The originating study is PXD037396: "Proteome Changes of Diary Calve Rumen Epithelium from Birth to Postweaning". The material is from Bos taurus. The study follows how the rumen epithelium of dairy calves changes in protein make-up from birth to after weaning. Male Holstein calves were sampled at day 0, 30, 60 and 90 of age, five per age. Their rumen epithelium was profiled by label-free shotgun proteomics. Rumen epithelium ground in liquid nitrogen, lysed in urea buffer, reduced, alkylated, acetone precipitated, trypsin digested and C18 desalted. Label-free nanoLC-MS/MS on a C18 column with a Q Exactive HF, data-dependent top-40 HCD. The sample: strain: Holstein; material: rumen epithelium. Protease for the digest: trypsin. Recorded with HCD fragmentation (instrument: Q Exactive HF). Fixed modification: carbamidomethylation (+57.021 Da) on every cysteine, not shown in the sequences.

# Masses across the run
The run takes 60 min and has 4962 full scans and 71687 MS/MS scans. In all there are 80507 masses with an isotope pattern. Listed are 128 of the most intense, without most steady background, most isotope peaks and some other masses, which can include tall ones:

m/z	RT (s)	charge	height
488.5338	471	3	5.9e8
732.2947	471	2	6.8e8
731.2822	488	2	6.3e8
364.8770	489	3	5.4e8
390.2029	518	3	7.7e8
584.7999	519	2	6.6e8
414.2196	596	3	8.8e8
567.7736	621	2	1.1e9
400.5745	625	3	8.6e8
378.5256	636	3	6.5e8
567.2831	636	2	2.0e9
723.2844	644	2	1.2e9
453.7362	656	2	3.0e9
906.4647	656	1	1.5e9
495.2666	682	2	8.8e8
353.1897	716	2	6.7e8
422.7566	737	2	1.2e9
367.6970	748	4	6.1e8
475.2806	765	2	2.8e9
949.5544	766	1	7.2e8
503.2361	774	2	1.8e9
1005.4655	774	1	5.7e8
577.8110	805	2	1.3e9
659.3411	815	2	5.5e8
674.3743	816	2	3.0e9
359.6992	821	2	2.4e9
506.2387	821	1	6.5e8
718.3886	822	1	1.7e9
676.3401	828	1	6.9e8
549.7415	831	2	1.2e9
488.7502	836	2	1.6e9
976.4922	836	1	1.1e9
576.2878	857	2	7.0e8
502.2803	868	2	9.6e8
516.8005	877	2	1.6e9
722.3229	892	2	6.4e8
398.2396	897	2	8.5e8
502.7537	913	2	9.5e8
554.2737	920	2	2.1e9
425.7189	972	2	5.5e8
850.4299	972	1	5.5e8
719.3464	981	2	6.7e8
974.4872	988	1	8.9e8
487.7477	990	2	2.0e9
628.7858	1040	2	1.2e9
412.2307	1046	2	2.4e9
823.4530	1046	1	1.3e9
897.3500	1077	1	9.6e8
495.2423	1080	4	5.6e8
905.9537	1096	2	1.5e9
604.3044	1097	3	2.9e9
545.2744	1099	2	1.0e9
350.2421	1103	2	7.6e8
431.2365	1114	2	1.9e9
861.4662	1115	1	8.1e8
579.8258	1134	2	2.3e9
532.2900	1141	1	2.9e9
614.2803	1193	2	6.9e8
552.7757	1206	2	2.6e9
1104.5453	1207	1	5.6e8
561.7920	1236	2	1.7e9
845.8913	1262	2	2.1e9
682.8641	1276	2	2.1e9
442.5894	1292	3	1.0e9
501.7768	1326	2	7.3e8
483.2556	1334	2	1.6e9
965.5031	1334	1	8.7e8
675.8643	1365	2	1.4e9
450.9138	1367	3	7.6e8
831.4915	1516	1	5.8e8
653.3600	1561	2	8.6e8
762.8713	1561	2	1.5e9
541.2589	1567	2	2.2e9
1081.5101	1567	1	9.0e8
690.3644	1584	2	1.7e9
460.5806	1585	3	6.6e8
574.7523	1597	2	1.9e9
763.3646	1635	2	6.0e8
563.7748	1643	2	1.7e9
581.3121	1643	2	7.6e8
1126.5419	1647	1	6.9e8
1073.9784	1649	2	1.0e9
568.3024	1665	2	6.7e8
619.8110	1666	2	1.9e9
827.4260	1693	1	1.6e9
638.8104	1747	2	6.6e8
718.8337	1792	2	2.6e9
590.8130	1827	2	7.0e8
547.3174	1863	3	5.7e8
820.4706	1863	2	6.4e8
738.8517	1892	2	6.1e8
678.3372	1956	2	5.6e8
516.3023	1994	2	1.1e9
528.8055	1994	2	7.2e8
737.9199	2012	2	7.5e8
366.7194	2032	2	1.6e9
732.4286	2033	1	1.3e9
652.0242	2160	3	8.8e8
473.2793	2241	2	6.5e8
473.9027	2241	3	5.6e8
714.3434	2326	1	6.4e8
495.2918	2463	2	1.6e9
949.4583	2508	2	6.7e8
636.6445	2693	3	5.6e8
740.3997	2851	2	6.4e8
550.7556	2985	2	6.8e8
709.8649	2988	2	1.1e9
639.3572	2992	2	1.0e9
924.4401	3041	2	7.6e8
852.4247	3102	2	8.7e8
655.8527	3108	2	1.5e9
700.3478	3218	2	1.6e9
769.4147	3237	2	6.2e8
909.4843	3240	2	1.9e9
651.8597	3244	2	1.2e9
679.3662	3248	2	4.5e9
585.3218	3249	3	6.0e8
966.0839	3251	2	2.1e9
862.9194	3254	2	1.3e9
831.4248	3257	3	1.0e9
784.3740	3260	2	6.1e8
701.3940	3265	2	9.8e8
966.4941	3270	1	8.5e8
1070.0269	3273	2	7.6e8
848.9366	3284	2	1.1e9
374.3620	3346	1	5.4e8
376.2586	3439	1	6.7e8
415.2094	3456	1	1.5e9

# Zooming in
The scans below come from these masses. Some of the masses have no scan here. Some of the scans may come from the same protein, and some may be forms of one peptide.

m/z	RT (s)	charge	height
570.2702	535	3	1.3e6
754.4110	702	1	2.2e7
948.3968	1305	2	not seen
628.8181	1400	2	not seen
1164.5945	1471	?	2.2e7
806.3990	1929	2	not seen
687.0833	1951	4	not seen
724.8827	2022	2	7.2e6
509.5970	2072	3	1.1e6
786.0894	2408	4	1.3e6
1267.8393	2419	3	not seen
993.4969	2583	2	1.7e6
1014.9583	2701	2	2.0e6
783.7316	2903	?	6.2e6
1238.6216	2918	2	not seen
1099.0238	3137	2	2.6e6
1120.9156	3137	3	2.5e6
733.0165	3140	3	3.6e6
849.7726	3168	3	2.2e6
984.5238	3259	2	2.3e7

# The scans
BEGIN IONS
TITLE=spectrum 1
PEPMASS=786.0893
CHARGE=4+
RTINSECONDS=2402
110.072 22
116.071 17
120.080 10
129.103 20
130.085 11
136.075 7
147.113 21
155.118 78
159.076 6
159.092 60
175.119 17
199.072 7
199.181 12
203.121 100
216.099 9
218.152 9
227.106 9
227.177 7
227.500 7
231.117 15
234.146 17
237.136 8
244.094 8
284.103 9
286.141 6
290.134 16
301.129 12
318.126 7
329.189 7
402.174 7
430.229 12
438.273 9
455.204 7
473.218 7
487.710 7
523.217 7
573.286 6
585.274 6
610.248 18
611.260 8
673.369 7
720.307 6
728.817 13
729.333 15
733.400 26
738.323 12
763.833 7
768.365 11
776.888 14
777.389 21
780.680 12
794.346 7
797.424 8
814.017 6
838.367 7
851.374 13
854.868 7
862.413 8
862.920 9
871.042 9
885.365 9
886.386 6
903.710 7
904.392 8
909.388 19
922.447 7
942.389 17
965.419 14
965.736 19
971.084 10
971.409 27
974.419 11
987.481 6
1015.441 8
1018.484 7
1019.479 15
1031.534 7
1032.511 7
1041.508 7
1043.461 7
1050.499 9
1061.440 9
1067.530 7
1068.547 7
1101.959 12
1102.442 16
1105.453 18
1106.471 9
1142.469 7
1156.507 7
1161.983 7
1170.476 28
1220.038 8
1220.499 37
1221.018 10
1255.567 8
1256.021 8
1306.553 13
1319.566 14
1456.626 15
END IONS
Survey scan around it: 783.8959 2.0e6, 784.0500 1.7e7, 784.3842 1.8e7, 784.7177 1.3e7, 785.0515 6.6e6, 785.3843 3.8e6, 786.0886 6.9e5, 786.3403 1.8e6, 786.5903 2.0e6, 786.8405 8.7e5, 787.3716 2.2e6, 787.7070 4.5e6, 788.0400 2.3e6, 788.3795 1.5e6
Peptide: VMWNTAVHSEFMHDHVDYGFQSCESK
Match probability: 99%
Ion assignments: {"147.113": "y1 +K", "234.146": "y2 +S", "523.217": "y4 +CE", "610.248": "y5 +S", "738.323": "y6 +Q", "885.365": "y7 +F", "942.389": "y8 +G", "1105.453": "y9 +Y", "1220.499": "y10 +D", "1319.566": "y11 +V", "1456.626": "y12 +H", "728.817": "y12 2+", "854.868": "y14 2+ +HD", "1101.959": "y18 2+", "1170.476": "y19 2+ +H", "1220.038": "y20 2+ +V", "871.042": "y22 3+ +TA", "971.084": "y24 3+ +WN", "231.117": "b2 +VM", "129.103": "y1-H2O", "130.085": "y1-NH3", "720.307": "y6-H2O", "1161.983": "y19-NH3 2+", "203.121": "a2", "473.218": "internal-WNTA", "110.072": "Imm-H", "120.080": "Imm-F", "136.075": "Imm-Y", "159.092": "Imm-W"}

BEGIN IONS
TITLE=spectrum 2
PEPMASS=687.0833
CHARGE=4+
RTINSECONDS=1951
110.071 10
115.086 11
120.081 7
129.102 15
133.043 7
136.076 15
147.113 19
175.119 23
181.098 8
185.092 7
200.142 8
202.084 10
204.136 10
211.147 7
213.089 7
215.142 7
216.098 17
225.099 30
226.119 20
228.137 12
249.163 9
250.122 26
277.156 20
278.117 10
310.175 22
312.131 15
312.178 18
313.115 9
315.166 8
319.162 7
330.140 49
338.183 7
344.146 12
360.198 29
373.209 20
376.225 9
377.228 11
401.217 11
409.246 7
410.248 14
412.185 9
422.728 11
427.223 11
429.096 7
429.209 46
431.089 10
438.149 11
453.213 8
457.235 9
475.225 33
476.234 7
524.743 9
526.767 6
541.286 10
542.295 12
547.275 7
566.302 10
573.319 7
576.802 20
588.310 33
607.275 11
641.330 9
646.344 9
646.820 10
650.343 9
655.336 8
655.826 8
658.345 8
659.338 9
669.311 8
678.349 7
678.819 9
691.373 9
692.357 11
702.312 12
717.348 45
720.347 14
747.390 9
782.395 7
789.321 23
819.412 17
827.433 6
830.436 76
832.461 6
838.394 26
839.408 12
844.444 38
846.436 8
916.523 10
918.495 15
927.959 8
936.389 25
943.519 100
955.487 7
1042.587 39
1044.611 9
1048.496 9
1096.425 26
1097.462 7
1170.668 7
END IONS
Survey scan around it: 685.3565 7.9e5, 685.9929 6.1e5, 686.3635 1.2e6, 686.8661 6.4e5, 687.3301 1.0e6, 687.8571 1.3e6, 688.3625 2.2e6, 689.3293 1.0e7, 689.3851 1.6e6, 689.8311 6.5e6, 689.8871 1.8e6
Peptide: SHIDIIHGHAAFTCDPQPTVEVN[+0.9840]GK at M+1
Match probability: 80%
Ion assignments: {"147.113": "y1 +K", "204.136": "y2 +G", "319.162": "y3 +N[+0.9840]", "547.275": "y5 +EV", "646.344": "y6 +V", "747.390": "y7 +T", "844.444": "y8 +P", "422.728": "y8 2+", "225.099": "b2 +SH", "338.183": "b3 +I", "453.213": "b4 +D", "566.302": "b5 +I", "541.286": "b10 2+", "576.802": "b11 2+ +A", "650.343": "b12 2+ +F", "838.394": "b15 2+ +TCD", "129.102": "y1-H2O", "315.166": "y6-NH3 2+", "955.487": "y9-NH3", "526.767": "y10-NH3 2+", "641.330": "b12-H2O 2+", "110.071": "Imm-H", "120.081": "Imm-F", "133.043": "Imm-C(cam)"}

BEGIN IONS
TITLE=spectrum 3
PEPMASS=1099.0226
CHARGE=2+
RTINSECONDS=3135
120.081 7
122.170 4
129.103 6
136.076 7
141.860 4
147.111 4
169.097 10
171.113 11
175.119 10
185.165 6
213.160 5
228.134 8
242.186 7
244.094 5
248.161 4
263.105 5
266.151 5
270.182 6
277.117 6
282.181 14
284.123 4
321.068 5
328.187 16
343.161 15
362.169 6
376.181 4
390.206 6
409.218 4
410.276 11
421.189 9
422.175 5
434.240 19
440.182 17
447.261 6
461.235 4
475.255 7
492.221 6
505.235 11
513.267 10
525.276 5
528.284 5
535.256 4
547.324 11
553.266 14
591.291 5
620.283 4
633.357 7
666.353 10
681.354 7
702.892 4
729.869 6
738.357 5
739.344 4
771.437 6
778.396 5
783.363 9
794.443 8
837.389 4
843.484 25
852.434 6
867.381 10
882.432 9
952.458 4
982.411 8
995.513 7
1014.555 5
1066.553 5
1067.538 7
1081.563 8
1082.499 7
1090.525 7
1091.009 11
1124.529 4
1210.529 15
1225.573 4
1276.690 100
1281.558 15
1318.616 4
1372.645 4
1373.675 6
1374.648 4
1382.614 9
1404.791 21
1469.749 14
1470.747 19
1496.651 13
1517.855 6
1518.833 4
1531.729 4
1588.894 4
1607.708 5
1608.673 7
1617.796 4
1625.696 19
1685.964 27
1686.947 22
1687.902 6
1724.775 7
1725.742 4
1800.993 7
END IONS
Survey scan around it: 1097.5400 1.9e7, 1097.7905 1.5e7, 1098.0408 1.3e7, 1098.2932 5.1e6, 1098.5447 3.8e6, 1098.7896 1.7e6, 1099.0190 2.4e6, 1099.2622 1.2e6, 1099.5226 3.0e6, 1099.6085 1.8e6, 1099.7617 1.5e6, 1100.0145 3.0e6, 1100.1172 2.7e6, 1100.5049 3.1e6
Peptide: LFCCFPGSMVVEHPEFLK
Match probability: 60%
Ion assignments: {"147.111": "y1 +K", "633.357": "y5", "1469.749": "y13", "421.189": "b3 +LFC", "129.103": "y1-H2O", "242.186": "y2-H2O", "882.432": "y7-NH3", "1090.525": "prec-NH3 2+", "120.081": "Imm-F", "1470.747": "y13 M+1"}

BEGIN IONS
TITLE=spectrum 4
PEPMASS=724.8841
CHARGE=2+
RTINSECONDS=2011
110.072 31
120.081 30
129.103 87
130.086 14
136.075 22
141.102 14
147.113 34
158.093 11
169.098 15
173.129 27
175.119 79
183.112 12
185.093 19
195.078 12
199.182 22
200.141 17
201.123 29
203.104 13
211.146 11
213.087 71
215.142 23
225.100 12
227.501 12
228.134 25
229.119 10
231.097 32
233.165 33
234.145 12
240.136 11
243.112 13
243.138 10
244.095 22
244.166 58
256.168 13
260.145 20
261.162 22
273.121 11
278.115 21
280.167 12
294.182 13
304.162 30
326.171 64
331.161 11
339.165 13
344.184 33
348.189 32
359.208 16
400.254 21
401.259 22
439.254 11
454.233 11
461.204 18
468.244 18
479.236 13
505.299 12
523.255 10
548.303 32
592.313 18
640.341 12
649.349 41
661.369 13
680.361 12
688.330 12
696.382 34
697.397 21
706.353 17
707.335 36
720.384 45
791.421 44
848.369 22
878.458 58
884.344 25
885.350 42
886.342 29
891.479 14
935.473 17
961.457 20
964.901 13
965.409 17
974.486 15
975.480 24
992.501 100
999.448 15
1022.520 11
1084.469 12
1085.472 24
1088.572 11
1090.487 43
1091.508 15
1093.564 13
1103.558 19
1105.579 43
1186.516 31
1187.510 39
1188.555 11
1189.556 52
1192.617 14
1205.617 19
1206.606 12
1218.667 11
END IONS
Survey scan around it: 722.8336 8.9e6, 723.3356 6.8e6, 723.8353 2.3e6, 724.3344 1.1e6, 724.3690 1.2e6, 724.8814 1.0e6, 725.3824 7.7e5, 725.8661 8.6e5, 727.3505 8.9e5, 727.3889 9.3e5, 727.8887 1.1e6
Peptide: ETLLNSAATSLNSK
Match probability: 99%
Ion assignments: {"147.113": "y1 +K", "234.145": "y2 +S", "348.189": "y3 +N", "548.303": "y5 +SL", "649.349": "y6 +T", "720.384": "y7 +A", "791.421": "y8 +A", "878.458": "y9 +S", "992.501": "y10 +N", "1105.579": "y11 +L", "1218.667": "y12 +L", "231.097": "b2 +ET", "344.184": "b3 +L", "129.103": "y1-H2O", "130.086": "y1-NH3", "331.161": "y3-NH3", "974.486": "y10-H2O", "975.480": "y10-NH3", "1088.572": "y11-NH3", "213.087": "b2-H2O", "326.171": "b3-H2O", "439.254": "b4-H2O", "640.341": "b6-H2O", "203.104": "a2", "273.121": "internal-NSA"}

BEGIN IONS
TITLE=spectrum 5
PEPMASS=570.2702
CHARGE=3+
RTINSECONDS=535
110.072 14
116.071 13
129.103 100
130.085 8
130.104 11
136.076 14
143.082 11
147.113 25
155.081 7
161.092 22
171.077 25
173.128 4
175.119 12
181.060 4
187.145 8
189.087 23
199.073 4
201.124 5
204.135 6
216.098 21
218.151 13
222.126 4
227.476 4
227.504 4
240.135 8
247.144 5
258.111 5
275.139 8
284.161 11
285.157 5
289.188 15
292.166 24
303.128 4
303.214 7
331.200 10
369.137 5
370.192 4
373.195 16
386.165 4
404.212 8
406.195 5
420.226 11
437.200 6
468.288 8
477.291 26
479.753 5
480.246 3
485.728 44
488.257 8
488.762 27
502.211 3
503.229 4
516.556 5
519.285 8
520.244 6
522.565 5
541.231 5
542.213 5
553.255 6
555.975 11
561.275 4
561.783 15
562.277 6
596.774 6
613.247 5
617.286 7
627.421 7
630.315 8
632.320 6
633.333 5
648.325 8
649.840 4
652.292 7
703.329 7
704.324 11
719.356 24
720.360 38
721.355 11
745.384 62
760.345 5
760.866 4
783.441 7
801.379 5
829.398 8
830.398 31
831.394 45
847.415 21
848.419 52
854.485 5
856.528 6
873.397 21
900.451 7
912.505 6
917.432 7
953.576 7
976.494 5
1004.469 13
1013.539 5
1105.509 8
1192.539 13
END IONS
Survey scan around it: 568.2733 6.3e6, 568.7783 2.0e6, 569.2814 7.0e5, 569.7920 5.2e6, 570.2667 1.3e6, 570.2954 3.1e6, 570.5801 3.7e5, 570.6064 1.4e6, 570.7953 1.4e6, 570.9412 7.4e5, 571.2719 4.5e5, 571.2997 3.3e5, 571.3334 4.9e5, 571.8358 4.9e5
Peptide: STISQSTSGDPETDRK
Match probability: 99%
Ion assignments: {"147.113": "y1 +K", "303.214": "y2 +R", "519.285": "y4 +TD", "648.325": "y5 +E", "745.384": "y6 +P", "373.195": "y6 2+", "917.432": "y8 +GD", "1004.469": "y9 +S", "1105.509": "y10 +T", "553.255": "y10 2+", "1192.539": "y11 +S", "596.774": "y11 2+", "704.324": "y13 2+ +SQ", "760.866": "y14 2+ +I", "189.087": "b2 +ST", "129.103": "y1-H2O", "130.085": "y1-NH3", "630.315": "y5-H2O", "652.292": "y12-NH3 2+", "171.077": "b2-H2O", "284.161": "b3-H2O", "831.394": "b9-H2O", "161.092": "a2", "303.128": "internal-SQS", "130.104": "y1-H2O M+1"}
Likely also present: YKQSLDDAAK [z=2] - y2 218.151, y3 289.188, b2 292.166, y4 404.212, b3 420.226, y6 632.320, y7 719.356, y8 847.415

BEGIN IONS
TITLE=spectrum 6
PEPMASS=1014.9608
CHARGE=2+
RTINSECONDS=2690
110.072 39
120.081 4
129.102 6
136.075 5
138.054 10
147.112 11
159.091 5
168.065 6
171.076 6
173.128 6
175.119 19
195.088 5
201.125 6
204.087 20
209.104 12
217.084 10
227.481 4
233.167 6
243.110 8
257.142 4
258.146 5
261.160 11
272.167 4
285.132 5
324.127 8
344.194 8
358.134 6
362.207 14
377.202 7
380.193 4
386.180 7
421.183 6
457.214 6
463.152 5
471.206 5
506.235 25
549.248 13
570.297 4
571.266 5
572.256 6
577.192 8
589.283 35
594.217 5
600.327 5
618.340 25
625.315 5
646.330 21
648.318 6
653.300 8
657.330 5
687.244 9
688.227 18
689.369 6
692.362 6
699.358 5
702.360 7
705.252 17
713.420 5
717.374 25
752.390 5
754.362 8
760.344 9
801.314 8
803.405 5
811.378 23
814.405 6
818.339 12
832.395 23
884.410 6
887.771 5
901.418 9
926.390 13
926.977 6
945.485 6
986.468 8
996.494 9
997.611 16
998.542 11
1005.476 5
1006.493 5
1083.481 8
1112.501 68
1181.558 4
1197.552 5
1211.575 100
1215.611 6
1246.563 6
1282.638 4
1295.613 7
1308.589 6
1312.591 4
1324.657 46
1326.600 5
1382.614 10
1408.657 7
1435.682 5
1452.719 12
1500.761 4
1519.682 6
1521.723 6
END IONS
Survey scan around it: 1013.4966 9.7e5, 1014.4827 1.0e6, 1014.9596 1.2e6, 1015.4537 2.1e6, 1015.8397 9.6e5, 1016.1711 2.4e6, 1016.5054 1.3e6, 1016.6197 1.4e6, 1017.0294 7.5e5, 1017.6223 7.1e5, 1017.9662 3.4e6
Peptide: TDMDNQIVVSDYVQMDR
Match probability: 99%
Ion assignments: {"175.119": "y1 +R", "421.183": "y3 +MD", "549.248": "y4 +Q", "648.318": "y5 +V", "811.378": "y6 +Y", "926.390": "y7 +D", "1112.501": "y9 +VS", "1211.575": "y10 +V", "1324.657": "y11 +I", "1452.719": "y12 +Q", "217.084": "b2 +TD", "463.152": "b4 +MD", "577.192": "b5 +N", "705.252": "b6 +Q", "818.339": "b7 +I", "1435.682": "y12-NH3", "832.395": "y14-H2O 2+", "687.244": "b6-H2O", "688.227": "b6-NH3", "801.314": "b7-NH3", "358.134": "internal-DNQ", "136.075": "Imm-Y"}

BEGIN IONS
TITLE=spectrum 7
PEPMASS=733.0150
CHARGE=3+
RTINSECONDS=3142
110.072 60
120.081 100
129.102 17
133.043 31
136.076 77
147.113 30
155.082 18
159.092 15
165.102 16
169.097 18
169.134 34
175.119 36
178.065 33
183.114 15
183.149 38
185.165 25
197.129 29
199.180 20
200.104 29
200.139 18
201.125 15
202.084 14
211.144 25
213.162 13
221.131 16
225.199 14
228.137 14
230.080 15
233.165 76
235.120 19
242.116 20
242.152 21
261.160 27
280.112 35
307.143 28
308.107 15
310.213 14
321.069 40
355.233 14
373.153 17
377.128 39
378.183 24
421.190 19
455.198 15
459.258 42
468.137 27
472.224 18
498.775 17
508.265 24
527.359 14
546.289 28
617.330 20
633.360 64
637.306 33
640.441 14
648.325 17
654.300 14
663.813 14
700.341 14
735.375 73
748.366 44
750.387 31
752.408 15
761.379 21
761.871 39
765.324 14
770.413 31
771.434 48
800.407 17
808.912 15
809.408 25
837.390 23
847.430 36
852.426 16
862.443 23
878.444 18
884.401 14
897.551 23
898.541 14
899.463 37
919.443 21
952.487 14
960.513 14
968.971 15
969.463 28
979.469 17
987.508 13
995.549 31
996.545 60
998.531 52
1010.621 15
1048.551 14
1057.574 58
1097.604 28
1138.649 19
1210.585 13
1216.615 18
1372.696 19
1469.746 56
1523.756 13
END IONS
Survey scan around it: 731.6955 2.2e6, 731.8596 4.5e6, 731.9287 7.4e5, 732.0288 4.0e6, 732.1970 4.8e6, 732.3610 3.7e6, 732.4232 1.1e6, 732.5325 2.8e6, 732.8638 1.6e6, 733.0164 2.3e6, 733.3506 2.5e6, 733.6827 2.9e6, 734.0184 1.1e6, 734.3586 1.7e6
Peptide: LFCCFPGSMVVEHPEFLK
Match probability: 99%
Ion assignments: {"147.113": "y1 +K", "633.360": "y5", "770.413": "y6 +H", "899.463": "y7 +E", "998.531": "y8 +V", "1097.604": "y9 +V", "1372.696": "y12 +GSM", "1469.746": "y13 +P", "735.375": "y13 2+", "808.912": "y14 2+ +F", "261.160": "b2 +LF", "421.190": "b3 +C", "129.102": "y1-H2O", "752.408": "y6-H2O", "800.407": "y14-NH3 2+", "233.165": "a2", "242.116": "internal-PGS", "373.153": "internal-PGSM", "468.137": "internal-FCC", "472.224": "internal-PGSMV", "110.072": "Imm-H", "120.081": "Imm-F", "133.043": "Imm-C(cam)", "809.408": "y14 2+ M+1"}

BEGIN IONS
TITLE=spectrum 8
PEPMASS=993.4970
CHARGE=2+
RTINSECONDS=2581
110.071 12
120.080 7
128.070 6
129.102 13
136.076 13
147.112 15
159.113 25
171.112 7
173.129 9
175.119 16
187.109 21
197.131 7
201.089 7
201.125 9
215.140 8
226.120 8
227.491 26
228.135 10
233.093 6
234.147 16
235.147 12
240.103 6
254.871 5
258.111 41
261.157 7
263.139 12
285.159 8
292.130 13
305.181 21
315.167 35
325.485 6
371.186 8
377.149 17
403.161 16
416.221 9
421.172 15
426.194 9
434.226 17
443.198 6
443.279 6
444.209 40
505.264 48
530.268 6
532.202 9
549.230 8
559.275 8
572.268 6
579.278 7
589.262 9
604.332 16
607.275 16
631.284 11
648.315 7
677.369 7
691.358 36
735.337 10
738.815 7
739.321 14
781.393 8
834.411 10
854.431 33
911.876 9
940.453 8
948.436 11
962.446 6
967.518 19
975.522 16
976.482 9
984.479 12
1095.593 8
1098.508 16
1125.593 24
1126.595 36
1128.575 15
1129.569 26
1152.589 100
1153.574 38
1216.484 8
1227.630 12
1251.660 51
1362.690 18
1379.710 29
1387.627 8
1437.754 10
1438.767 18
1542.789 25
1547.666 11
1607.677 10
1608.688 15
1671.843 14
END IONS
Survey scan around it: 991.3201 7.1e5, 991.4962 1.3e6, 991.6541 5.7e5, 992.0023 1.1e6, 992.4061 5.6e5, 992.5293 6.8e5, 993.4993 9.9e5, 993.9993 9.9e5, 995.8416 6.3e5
Peptide: SVQEYQVGQLYSVAEASK
Match probability: 99%
Ion assignments: {"147.112": "y1 +K", "234.147": "y2 +S", "305.181": "y3 +A", "434.226": "y4 +E", "505.264": "y5 +A", "604.332": "y6 +V", "691.358": "y7 +S", "854.431": "y8 +Y", "967.518": "y9 +L", "1152.589": "y11 +GQ", "1251.660": "y12 +V", "1379.710": "y13 +Q", "1542.789": "y14 +Y", "1671.843": "y15 +E", "187.109": "b2 +SV", "315.167": "b3 +Q", "444.209": "b4 +E", "607.275": "b5 +Y", "735.337": "b6 +Q", "834.411": "b7 +V", "129.102": "y1-H2O", "416.221": "y4-H2O", "1362.690": "y13-NH3", "426.194": "b4-H2O", "589.262": "b5-H2O", "159.113": "a2", "579.278": "a5", "984.479": "prec-H2O 2+", "171.112": "internal-VA", "201.089": "internal-AE", "228.135": "internal-VQ", "258.111": "internal-QE", "285.159": "internal-QVG", "292.130": "internal-YQ", "403.161": "internal-QEY-H2O", "421.172": "internal-QEY", "549.230": "internal-QEYQ", "136.076": "Imm-Y"}

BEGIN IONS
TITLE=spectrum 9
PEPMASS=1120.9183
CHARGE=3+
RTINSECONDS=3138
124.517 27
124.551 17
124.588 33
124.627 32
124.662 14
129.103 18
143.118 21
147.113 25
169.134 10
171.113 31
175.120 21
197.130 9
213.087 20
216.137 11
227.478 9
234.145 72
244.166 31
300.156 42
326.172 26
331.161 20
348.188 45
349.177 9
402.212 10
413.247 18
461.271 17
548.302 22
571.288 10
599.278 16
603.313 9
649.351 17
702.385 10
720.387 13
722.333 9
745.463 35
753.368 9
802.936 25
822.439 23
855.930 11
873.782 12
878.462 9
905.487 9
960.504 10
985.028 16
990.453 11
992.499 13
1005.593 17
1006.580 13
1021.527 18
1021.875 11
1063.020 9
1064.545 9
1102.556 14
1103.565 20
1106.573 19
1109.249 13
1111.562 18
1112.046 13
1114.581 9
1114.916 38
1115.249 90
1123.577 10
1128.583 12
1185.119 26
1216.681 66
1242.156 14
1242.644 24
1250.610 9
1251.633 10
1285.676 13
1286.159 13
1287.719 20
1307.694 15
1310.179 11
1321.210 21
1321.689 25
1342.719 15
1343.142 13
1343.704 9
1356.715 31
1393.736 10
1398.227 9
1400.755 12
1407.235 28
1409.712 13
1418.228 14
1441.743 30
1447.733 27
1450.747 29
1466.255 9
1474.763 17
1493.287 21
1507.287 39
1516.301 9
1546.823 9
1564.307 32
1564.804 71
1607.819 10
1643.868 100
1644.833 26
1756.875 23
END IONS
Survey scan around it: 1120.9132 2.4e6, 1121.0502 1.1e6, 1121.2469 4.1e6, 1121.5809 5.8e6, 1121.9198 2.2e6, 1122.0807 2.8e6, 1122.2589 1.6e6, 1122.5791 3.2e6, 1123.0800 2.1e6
Against scan 4, this peptide measures about 1911.98 Da heavier. Recurring here: scan 4's y1, y2, y3, y5, y6, y7, y9 and y10.
Peptide: GIEILTDMSRPVELSDRETLLNSAATSLNSK
Match probability: 99%
Ion assignments: {"147.113": "y1 +K", "234.145": "y2 +S", "348.188": "y3 +N", "461.271": "y4 +L", "548.302": "y5 +S", "649.351": "y6 +T", "720.387": "y7 +A", "878.462": "y9 +SA", "992.499": "y10 +N", "802.936": "y15 2+", "960.504": "y18 2+ +LSD", "1310.179": "y24 2+", "1418.228": "y26 2+ +TD", "1474.763": "y27 2+ +L", "171.113": "b2 +GI", "300.156": "b3 +E", "413.247": "b4 +I", "1441.743": "b13", "1756.875": "b16 +LSD", "1021.527": "b18 2+ +RE", "1128.583": "b20 2+ +TL", "1185.119": "b21 2+ +L", "1242.156": "b22 2+ +N", "1285.676": "b23 2+ +S", "1356.715": "b25 2+ +AA", "1407.235": "b26 2+ +T", "1450.747": "b27 2+ +S", "1507.287": "b28 2+ +L", "1564.307": "b29 2+ +N", "1607.819": "b30 2+ +S", "129.103": "y1-H2O", "216.137": "y2-H2O", "331.161": "y3-NH3", "702.385": "y7-H2O", "1114.581": "y21-NH3 2+", "1409.712": "y26-NH3 2+", "1466.255": "y27-NH3 2+", "1643.868": "y30-NH3 2+", "1063.020": "b19-H2O 2+", "1398.227": "b26-H2O 2+", "143.118": "a2", "1114.916": "prec-H2O 3+", "1115.249": "prec-NH3 3+", "169.134": "internal-PV-CO", "197.130": "internal-PV", "326.172": "internal-PVE", "1564.804": "b29 2+ M+1"}
Likely also present: WSPDLPVCAPITCPPPPIPK [z=2] - y2 244.166, y7 745.463, y11 1216.681, y12 1287.719, y14 1546.823

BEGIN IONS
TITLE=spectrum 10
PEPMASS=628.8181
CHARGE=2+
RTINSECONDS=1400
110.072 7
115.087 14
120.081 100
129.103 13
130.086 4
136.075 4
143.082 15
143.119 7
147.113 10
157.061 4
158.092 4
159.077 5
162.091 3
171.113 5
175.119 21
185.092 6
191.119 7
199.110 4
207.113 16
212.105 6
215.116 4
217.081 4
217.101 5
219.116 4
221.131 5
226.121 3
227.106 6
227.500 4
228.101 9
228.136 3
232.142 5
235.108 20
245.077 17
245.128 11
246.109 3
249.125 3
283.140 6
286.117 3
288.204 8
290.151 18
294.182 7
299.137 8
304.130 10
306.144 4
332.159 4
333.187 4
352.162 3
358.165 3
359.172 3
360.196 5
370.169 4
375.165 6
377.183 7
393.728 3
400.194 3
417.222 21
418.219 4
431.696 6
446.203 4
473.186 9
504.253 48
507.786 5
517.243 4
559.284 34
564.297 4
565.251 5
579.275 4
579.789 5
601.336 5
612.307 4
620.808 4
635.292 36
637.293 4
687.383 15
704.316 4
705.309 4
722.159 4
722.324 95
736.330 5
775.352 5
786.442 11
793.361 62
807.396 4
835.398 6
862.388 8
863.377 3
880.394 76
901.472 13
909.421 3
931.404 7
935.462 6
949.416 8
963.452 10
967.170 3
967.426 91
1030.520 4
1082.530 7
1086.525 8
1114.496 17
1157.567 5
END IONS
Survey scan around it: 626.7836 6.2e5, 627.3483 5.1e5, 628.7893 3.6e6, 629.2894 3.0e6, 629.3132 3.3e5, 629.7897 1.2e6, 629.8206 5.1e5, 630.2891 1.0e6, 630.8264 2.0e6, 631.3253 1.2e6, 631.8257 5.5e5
Peptide: VAGQDGSVVQFK with a sodium ion in place of a proton (+21.982 Da); the site is not settled
Match probability: 35%
Ion assignments: {"147.113": "y1 +K", "294.182": "y2 +F", "1086.525": "y10", "1157.567": "y11 +A", "579.275": "y11 2+", "171.113": "b2 +VA", "228.136": "b3 +G", "736.330": "b8", "835.398": "b9 +V", "963.452": "b10 +Q", "129.103": "y1-H2O", "130.086": "y1-NH3", "143.119": "a2", "807.396": "a9", "935.462": "a10", "120.081": "Imm-F"}

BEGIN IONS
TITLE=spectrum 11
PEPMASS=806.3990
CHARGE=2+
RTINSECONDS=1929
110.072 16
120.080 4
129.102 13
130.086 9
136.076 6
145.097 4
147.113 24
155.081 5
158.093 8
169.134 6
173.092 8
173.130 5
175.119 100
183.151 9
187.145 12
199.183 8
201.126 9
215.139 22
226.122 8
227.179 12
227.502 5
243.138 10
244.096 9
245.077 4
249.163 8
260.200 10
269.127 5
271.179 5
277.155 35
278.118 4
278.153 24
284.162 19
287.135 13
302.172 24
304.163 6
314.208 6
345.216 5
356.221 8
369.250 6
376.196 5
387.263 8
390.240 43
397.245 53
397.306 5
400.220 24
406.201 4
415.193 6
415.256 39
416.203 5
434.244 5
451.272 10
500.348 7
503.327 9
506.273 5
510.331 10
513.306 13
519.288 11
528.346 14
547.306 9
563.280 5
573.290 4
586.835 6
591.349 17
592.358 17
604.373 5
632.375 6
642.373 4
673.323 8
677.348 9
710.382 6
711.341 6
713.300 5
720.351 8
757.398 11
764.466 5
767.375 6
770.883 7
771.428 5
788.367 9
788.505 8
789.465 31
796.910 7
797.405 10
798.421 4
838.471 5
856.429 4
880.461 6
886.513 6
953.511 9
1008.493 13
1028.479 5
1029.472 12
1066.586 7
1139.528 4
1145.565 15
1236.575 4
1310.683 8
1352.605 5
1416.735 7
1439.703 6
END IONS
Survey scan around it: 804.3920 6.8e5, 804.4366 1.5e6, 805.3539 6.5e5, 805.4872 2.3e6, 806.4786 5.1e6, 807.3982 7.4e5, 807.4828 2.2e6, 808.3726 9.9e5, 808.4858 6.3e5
Peptide: ATEDELDKYSEALK
Match probability: 90%
Ion assignments: {"147.113": "y1 +K", "260.200": "y2 +L", "547.306": "y5 +SEA", "710.382": "y6 +Y", "838.471": "y7 +K", "953.511": "y8 +D", "1066.586": "y9 +L", "1310.683": "y11 +DE", "1439.703": "y12 +E", "720.351": "y12 2+", "770.883": "y13 2+ +T", "173.092": "b2 +AT", "1352.605": "b12", "129.102": "y1-H2O", "130.086": "y1-NH3", "314.208": "y3-NH3", "711.341": "y12-H2O 2+", "155.081": "b2-H2O", "145.097": "a2", "797.405": "prec-H2O 2+", "136.076": "Imm-Y"}

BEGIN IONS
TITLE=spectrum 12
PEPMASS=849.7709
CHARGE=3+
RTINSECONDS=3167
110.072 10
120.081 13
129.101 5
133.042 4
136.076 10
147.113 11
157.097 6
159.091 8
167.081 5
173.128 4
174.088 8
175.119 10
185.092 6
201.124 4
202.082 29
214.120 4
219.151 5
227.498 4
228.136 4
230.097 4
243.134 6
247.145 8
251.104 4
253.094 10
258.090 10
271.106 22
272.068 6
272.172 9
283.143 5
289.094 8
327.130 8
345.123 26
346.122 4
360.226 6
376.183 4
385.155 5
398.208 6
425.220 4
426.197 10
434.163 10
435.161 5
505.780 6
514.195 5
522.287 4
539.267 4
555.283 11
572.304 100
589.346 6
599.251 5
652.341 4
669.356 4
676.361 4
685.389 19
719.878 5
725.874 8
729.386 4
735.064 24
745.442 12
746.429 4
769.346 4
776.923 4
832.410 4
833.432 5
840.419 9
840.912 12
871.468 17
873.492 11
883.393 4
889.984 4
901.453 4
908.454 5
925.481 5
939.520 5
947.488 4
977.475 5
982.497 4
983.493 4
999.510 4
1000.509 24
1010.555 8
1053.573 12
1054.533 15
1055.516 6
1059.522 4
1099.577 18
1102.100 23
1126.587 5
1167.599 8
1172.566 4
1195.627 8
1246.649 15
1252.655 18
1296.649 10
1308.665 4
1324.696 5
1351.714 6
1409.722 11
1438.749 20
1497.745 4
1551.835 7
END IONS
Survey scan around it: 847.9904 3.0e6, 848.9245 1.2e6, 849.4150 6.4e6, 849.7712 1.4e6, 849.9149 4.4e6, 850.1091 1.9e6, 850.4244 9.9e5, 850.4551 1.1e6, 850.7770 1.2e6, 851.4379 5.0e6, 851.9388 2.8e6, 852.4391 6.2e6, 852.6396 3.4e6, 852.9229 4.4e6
Peptide: CPSPPMVNLISVGGQHQGVFGLPR
Match probability: 99%
Ion assignments: {"175.119": "y1 +R", "272.172": "y2 +P", "589.346": "y5 +FGL", "745.442": "y7 +GV", "873.492": "y8 +Q", "1010.555": "y9 +H", "505.780": "y9 2+", "1195.627": "y11 +GQ", "1252.655": "y12 +G", "1351.714": "y13 +V", "676.361": "y13 2+", "1438.749": "y14 +S", "719.878": "y14 2+", "1551.835": "y15 +I", "889.984": "y17 2+ +NL", "939.520": "y18 2+ +V", "1053.573": "y20 2+ +PM", "1102.100": "y21 2+ +P", "735.064": "y21 3+", "258.090": "b2 +CP", "345.123": "b3 +S", "769.346": "b7", "883.393": "b8 +N", "133.042": "a1", "230.097": "a2", "214.120": "internal-VGG", "425.220": "internal-PPMV", "539.267": "internal-PPMVN", "110.072": "Imm-H", "120.081": "Imm-F"}

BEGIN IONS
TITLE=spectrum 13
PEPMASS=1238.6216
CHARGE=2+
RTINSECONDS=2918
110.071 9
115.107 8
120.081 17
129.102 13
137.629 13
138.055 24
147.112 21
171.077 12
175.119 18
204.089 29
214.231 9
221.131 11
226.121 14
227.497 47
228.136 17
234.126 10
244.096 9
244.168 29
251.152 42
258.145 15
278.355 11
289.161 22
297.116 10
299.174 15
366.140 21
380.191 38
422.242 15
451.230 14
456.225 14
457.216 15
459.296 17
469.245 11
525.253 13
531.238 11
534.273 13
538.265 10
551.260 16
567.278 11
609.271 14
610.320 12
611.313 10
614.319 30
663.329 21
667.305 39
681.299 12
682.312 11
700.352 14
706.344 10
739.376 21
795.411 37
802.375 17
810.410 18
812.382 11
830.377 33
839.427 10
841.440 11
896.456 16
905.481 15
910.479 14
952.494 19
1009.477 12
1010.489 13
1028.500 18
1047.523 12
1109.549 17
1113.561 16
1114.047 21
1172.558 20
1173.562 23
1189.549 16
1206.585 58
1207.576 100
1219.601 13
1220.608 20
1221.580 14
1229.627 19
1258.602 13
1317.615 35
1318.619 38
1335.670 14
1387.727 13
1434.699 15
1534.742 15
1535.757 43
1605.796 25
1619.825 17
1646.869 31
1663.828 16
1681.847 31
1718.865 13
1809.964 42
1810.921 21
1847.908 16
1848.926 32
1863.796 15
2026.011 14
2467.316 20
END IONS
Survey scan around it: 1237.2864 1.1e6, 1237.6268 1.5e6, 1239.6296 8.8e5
Peptide: LHEATDYPWRPTLTPFEFQK
Match probability: 90%
Ion assignments: {"147.112": "y1 +K", "422.242": "y3 +FQ", "795.411": "y6 +PFE", "896.456": "y7 +T", "1646.869": "y13", "1809.964": "y14 +Y", "905.481": "y14 2+", "2026.011": "y16 +TD", "1113.561": "y18 2+ +EA", "251.152": "b2 +LH", "380.191": "b3 +E", "451.230": "b4 +A", "667.305": "b6 +TD", "830.377": "b7 +Y", "1681.847": "b14", "841.440": "b14 2+", "129.102": "y1-H2O", "258.145": "y2-NH3", "1173.562": "y19-NH3 2+", "534.273": "b5-H2O", "1663.828": "b14-H2O", "802.375": "a7", "1229.627": "prec-H2O 2+", "110.071": "Imm-H", "120.081": "Imm-F"}

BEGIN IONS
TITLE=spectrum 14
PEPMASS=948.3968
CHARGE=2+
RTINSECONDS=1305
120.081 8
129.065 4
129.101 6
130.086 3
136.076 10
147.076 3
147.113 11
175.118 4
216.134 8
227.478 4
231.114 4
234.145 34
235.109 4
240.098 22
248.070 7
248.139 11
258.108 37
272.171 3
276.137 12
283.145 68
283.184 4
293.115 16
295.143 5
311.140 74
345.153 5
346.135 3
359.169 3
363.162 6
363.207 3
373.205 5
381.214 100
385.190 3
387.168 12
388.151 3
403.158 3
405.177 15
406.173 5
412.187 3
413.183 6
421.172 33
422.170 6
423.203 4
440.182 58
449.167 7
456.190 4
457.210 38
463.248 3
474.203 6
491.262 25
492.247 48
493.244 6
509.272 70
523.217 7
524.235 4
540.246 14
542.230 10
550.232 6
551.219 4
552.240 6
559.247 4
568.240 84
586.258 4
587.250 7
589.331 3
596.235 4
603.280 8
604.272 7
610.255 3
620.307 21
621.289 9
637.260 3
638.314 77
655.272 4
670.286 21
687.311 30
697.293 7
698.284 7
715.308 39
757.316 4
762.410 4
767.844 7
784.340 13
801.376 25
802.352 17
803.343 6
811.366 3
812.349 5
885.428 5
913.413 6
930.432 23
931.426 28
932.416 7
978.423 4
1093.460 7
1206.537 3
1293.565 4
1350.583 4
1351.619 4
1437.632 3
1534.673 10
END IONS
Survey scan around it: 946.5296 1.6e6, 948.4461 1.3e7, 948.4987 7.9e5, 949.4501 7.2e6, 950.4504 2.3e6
Peptide: SCNPSGSIDECNIETGR
Match probability: 65%
Ion assignments: {"175.118": "y1 +R", "978.423": "y8", "1093.460": "y9 +D", "1206.537": "y10 +I", "1293.565": "y11 +S", "1350.583": "y12 +G", "1437.632": "y13 +S", "1534.673": "y14 +P", "767.844": "y14 2+", "248.070": "b2 +SC", "803.343": "b8"}

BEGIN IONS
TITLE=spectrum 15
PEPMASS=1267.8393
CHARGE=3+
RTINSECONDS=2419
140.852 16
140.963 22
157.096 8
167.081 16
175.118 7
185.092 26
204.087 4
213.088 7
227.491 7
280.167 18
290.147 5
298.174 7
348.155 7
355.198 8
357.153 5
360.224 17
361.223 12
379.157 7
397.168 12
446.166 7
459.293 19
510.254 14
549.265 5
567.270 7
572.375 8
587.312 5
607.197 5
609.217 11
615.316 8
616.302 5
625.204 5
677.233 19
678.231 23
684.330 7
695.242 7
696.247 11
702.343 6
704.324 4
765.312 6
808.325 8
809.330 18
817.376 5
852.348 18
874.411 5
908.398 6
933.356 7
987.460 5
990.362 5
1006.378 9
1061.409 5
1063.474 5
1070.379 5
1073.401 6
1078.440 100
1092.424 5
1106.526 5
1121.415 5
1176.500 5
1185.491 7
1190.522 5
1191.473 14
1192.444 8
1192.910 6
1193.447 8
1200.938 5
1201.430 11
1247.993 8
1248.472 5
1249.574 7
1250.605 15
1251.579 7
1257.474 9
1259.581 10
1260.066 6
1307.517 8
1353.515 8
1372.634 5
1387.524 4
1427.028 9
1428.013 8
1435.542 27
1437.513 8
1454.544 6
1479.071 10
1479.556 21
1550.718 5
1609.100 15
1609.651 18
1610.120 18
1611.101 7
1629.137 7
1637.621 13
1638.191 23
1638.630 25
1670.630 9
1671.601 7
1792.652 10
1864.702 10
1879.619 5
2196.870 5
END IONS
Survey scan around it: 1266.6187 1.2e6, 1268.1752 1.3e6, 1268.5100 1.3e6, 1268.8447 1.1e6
Peptide: ETPSLGPYSPCVLCTCN[+0.9840]GHSETCDPESGVCNCR
Match probability: 90%
Ion assignments: {"175.118": "y1 +R", "609.217": "y4 +CNC", "765.312": "y6 +GV", "852.348": "y7 +S", "1078.440": "y9 +PE", "1193.447": "y10 +D", "1353.515": "y11 +C", "1454.544": "y12 +T", "1670.630": "y14 +SE", "1864.702": "y16 +GH", "990.362": "y17 2+ +N[+0.9840]", "1070.379": "y18 2+ +C", "1200.938": "y20 2+ +CT", "1257.474": "y21 2+ +L", "1435.542": "y24 2+ +PCV", "1479.071": "y25 2+ +S", "1609.100": "y27 2+ +PY", "1637.621": "y28 2+ +G", "1061.409": "y9-NH3", "1437.513": "y12-NH3", "1248.472": "y21-H2O 2+", "1427.028": "y24-NH3 2+", "1629.137": "y28-NH3 2+", "213.088": "b2-H2O", "397.168": "b4-H2O", "510.254": "b5-H2O", "567.270": "b6-H2O", "280.167": "internal-PSL-H2O", "298.174": "internal-PSL", "348.155": "internal-PYS", "355.198": "internal-PSLG", "615.316": "internal-PSLGPY", "1201.430": "y20 2+ M+1"}

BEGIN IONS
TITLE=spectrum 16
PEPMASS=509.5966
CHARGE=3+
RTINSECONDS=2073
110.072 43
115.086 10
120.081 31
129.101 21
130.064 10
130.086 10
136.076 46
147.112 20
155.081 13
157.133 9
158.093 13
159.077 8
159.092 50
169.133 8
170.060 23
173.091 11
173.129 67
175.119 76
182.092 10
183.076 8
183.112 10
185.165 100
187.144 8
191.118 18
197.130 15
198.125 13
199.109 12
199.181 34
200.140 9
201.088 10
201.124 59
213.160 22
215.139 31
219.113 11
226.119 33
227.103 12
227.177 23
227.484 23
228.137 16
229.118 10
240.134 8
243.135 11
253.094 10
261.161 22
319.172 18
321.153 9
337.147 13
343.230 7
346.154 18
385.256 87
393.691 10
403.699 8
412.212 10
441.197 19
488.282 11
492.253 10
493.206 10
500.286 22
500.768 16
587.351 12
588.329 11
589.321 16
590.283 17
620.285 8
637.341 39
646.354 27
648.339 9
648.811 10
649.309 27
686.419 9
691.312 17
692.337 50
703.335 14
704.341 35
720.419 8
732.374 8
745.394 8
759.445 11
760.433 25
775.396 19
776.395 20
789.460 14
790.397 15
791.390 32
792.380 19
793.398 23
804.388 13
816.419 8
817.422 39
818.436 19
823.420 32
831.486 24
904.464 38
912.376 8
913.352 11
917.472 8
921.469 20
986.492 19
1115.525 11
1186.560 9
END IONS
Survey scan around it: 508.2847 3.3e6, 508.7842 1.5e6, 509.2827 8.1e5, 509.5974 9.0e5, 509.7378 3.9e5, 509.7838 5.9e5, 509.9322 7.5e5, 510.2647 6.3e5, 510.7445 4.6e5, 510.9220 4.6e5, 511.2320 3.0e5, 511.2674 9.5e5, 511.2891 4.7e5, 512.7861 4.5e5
Peptide: LVQAEYWHDPIR
Match probability: 99%
Ion assignments: {"175.119": "y1 +R", "385.256": "y3 +PI", "500.286": "y4 +D", "637.341": "y5 +H", "319.172": "y5 2+", "823.420": "y6 +W", "412.212": "y6 2+", "986.492": "y7 +Y", "1115.525": "y8 +E", "1186.560": "y9 +A", "213.160": "b2 +LV", "620.285": "b10 2+", "158.093": "y1-NH3", "403.699": "y6-NH3 2+", "648.811": "y10-H2O 2+", "649.309": "y10-NH3 2+", "185.165": "a2", "110.072": "Imm-H", "136.076": "Imm-Y", "159.092": "Imm-W"}

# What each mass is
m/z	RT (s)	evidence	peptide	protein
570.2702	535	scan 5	STISQSTSGDPETDRK	EIF2A
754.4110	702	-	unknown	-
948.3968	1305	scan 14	SCNPSGSIDECNIETGR (uncertain)	LAMC1, if the peptide is right
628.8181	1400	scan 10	VAGQDGSVVQFK with a sodium ion in place of a proton (+21.982 Da); the site is not settled (only a guess)	SUMO2 (or a close relative), if the peptide is right
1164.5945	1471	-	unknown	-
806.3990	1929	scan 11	ATEDELDKYSEALK	TPM1
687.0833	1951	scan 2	SHIDIIHGHAAFTCDPQPTVEVN[+0.9840]GK at M+1 (uncertain)	GSR, if the peptide is right
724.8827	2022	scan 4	ETLLNSAATSLNSK	CCT4
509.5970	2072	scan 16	LVQAEYWHDPIR	PPT1
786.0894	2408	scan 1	VMWNTAVHSEFMHDHVDYGFQSCESK	GSR
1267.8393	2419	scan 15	ETPSLGPYSPCVLCTCN[+0.9840]GHSETCDPESGVCNCR	LAMC1
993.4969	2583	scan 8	SVQEYQVGQLYSVAEASK	PITPNB
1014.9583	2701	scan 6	TDMDNQIVVSDYVQMDR	CCT4
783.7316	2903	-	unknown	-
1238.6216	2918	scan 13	LHEATDYPWRPTLTPFEFQK	LAMC1
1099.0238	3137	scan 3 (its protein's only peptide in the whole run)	LFCCFPGSMVVEHPEFLK (uncertain)	GSN, if the peptide is right (rests on one peptide)
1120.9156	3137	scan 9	GIEILTDMSRPVELSDRETLLNSAATSLNSK	a variant or close relative of CCT4
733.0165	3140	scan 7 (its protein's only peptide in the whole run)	LFCCFPGSMVVEHPEFLK	GSN (rests on one peptide)
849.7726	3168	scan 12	CPSPPMVNLISVGGQHQGVFGLPR	PPT1
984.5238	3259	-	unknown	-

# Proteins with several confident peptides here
- Scans 4, 6 and 9: 3 peptides of T-complex protein 1 subunit delta (CCT4, Q2T9X2) or of its close relatives.
- Scans 12 and 16: 2 peptides of Palmitoyl-protein thioesterase 1 (PPT1, P45478). These scans cover residues 128-151 and 180-191 of its 306 residues.
- Scans 13 and 15: 2 peptides of Laminin subunit gamma-1 (LAMC1, F1MD77). These scans cover residues 626-645 and 710-742 of its 1608 residues. Scan 14 may belong here too.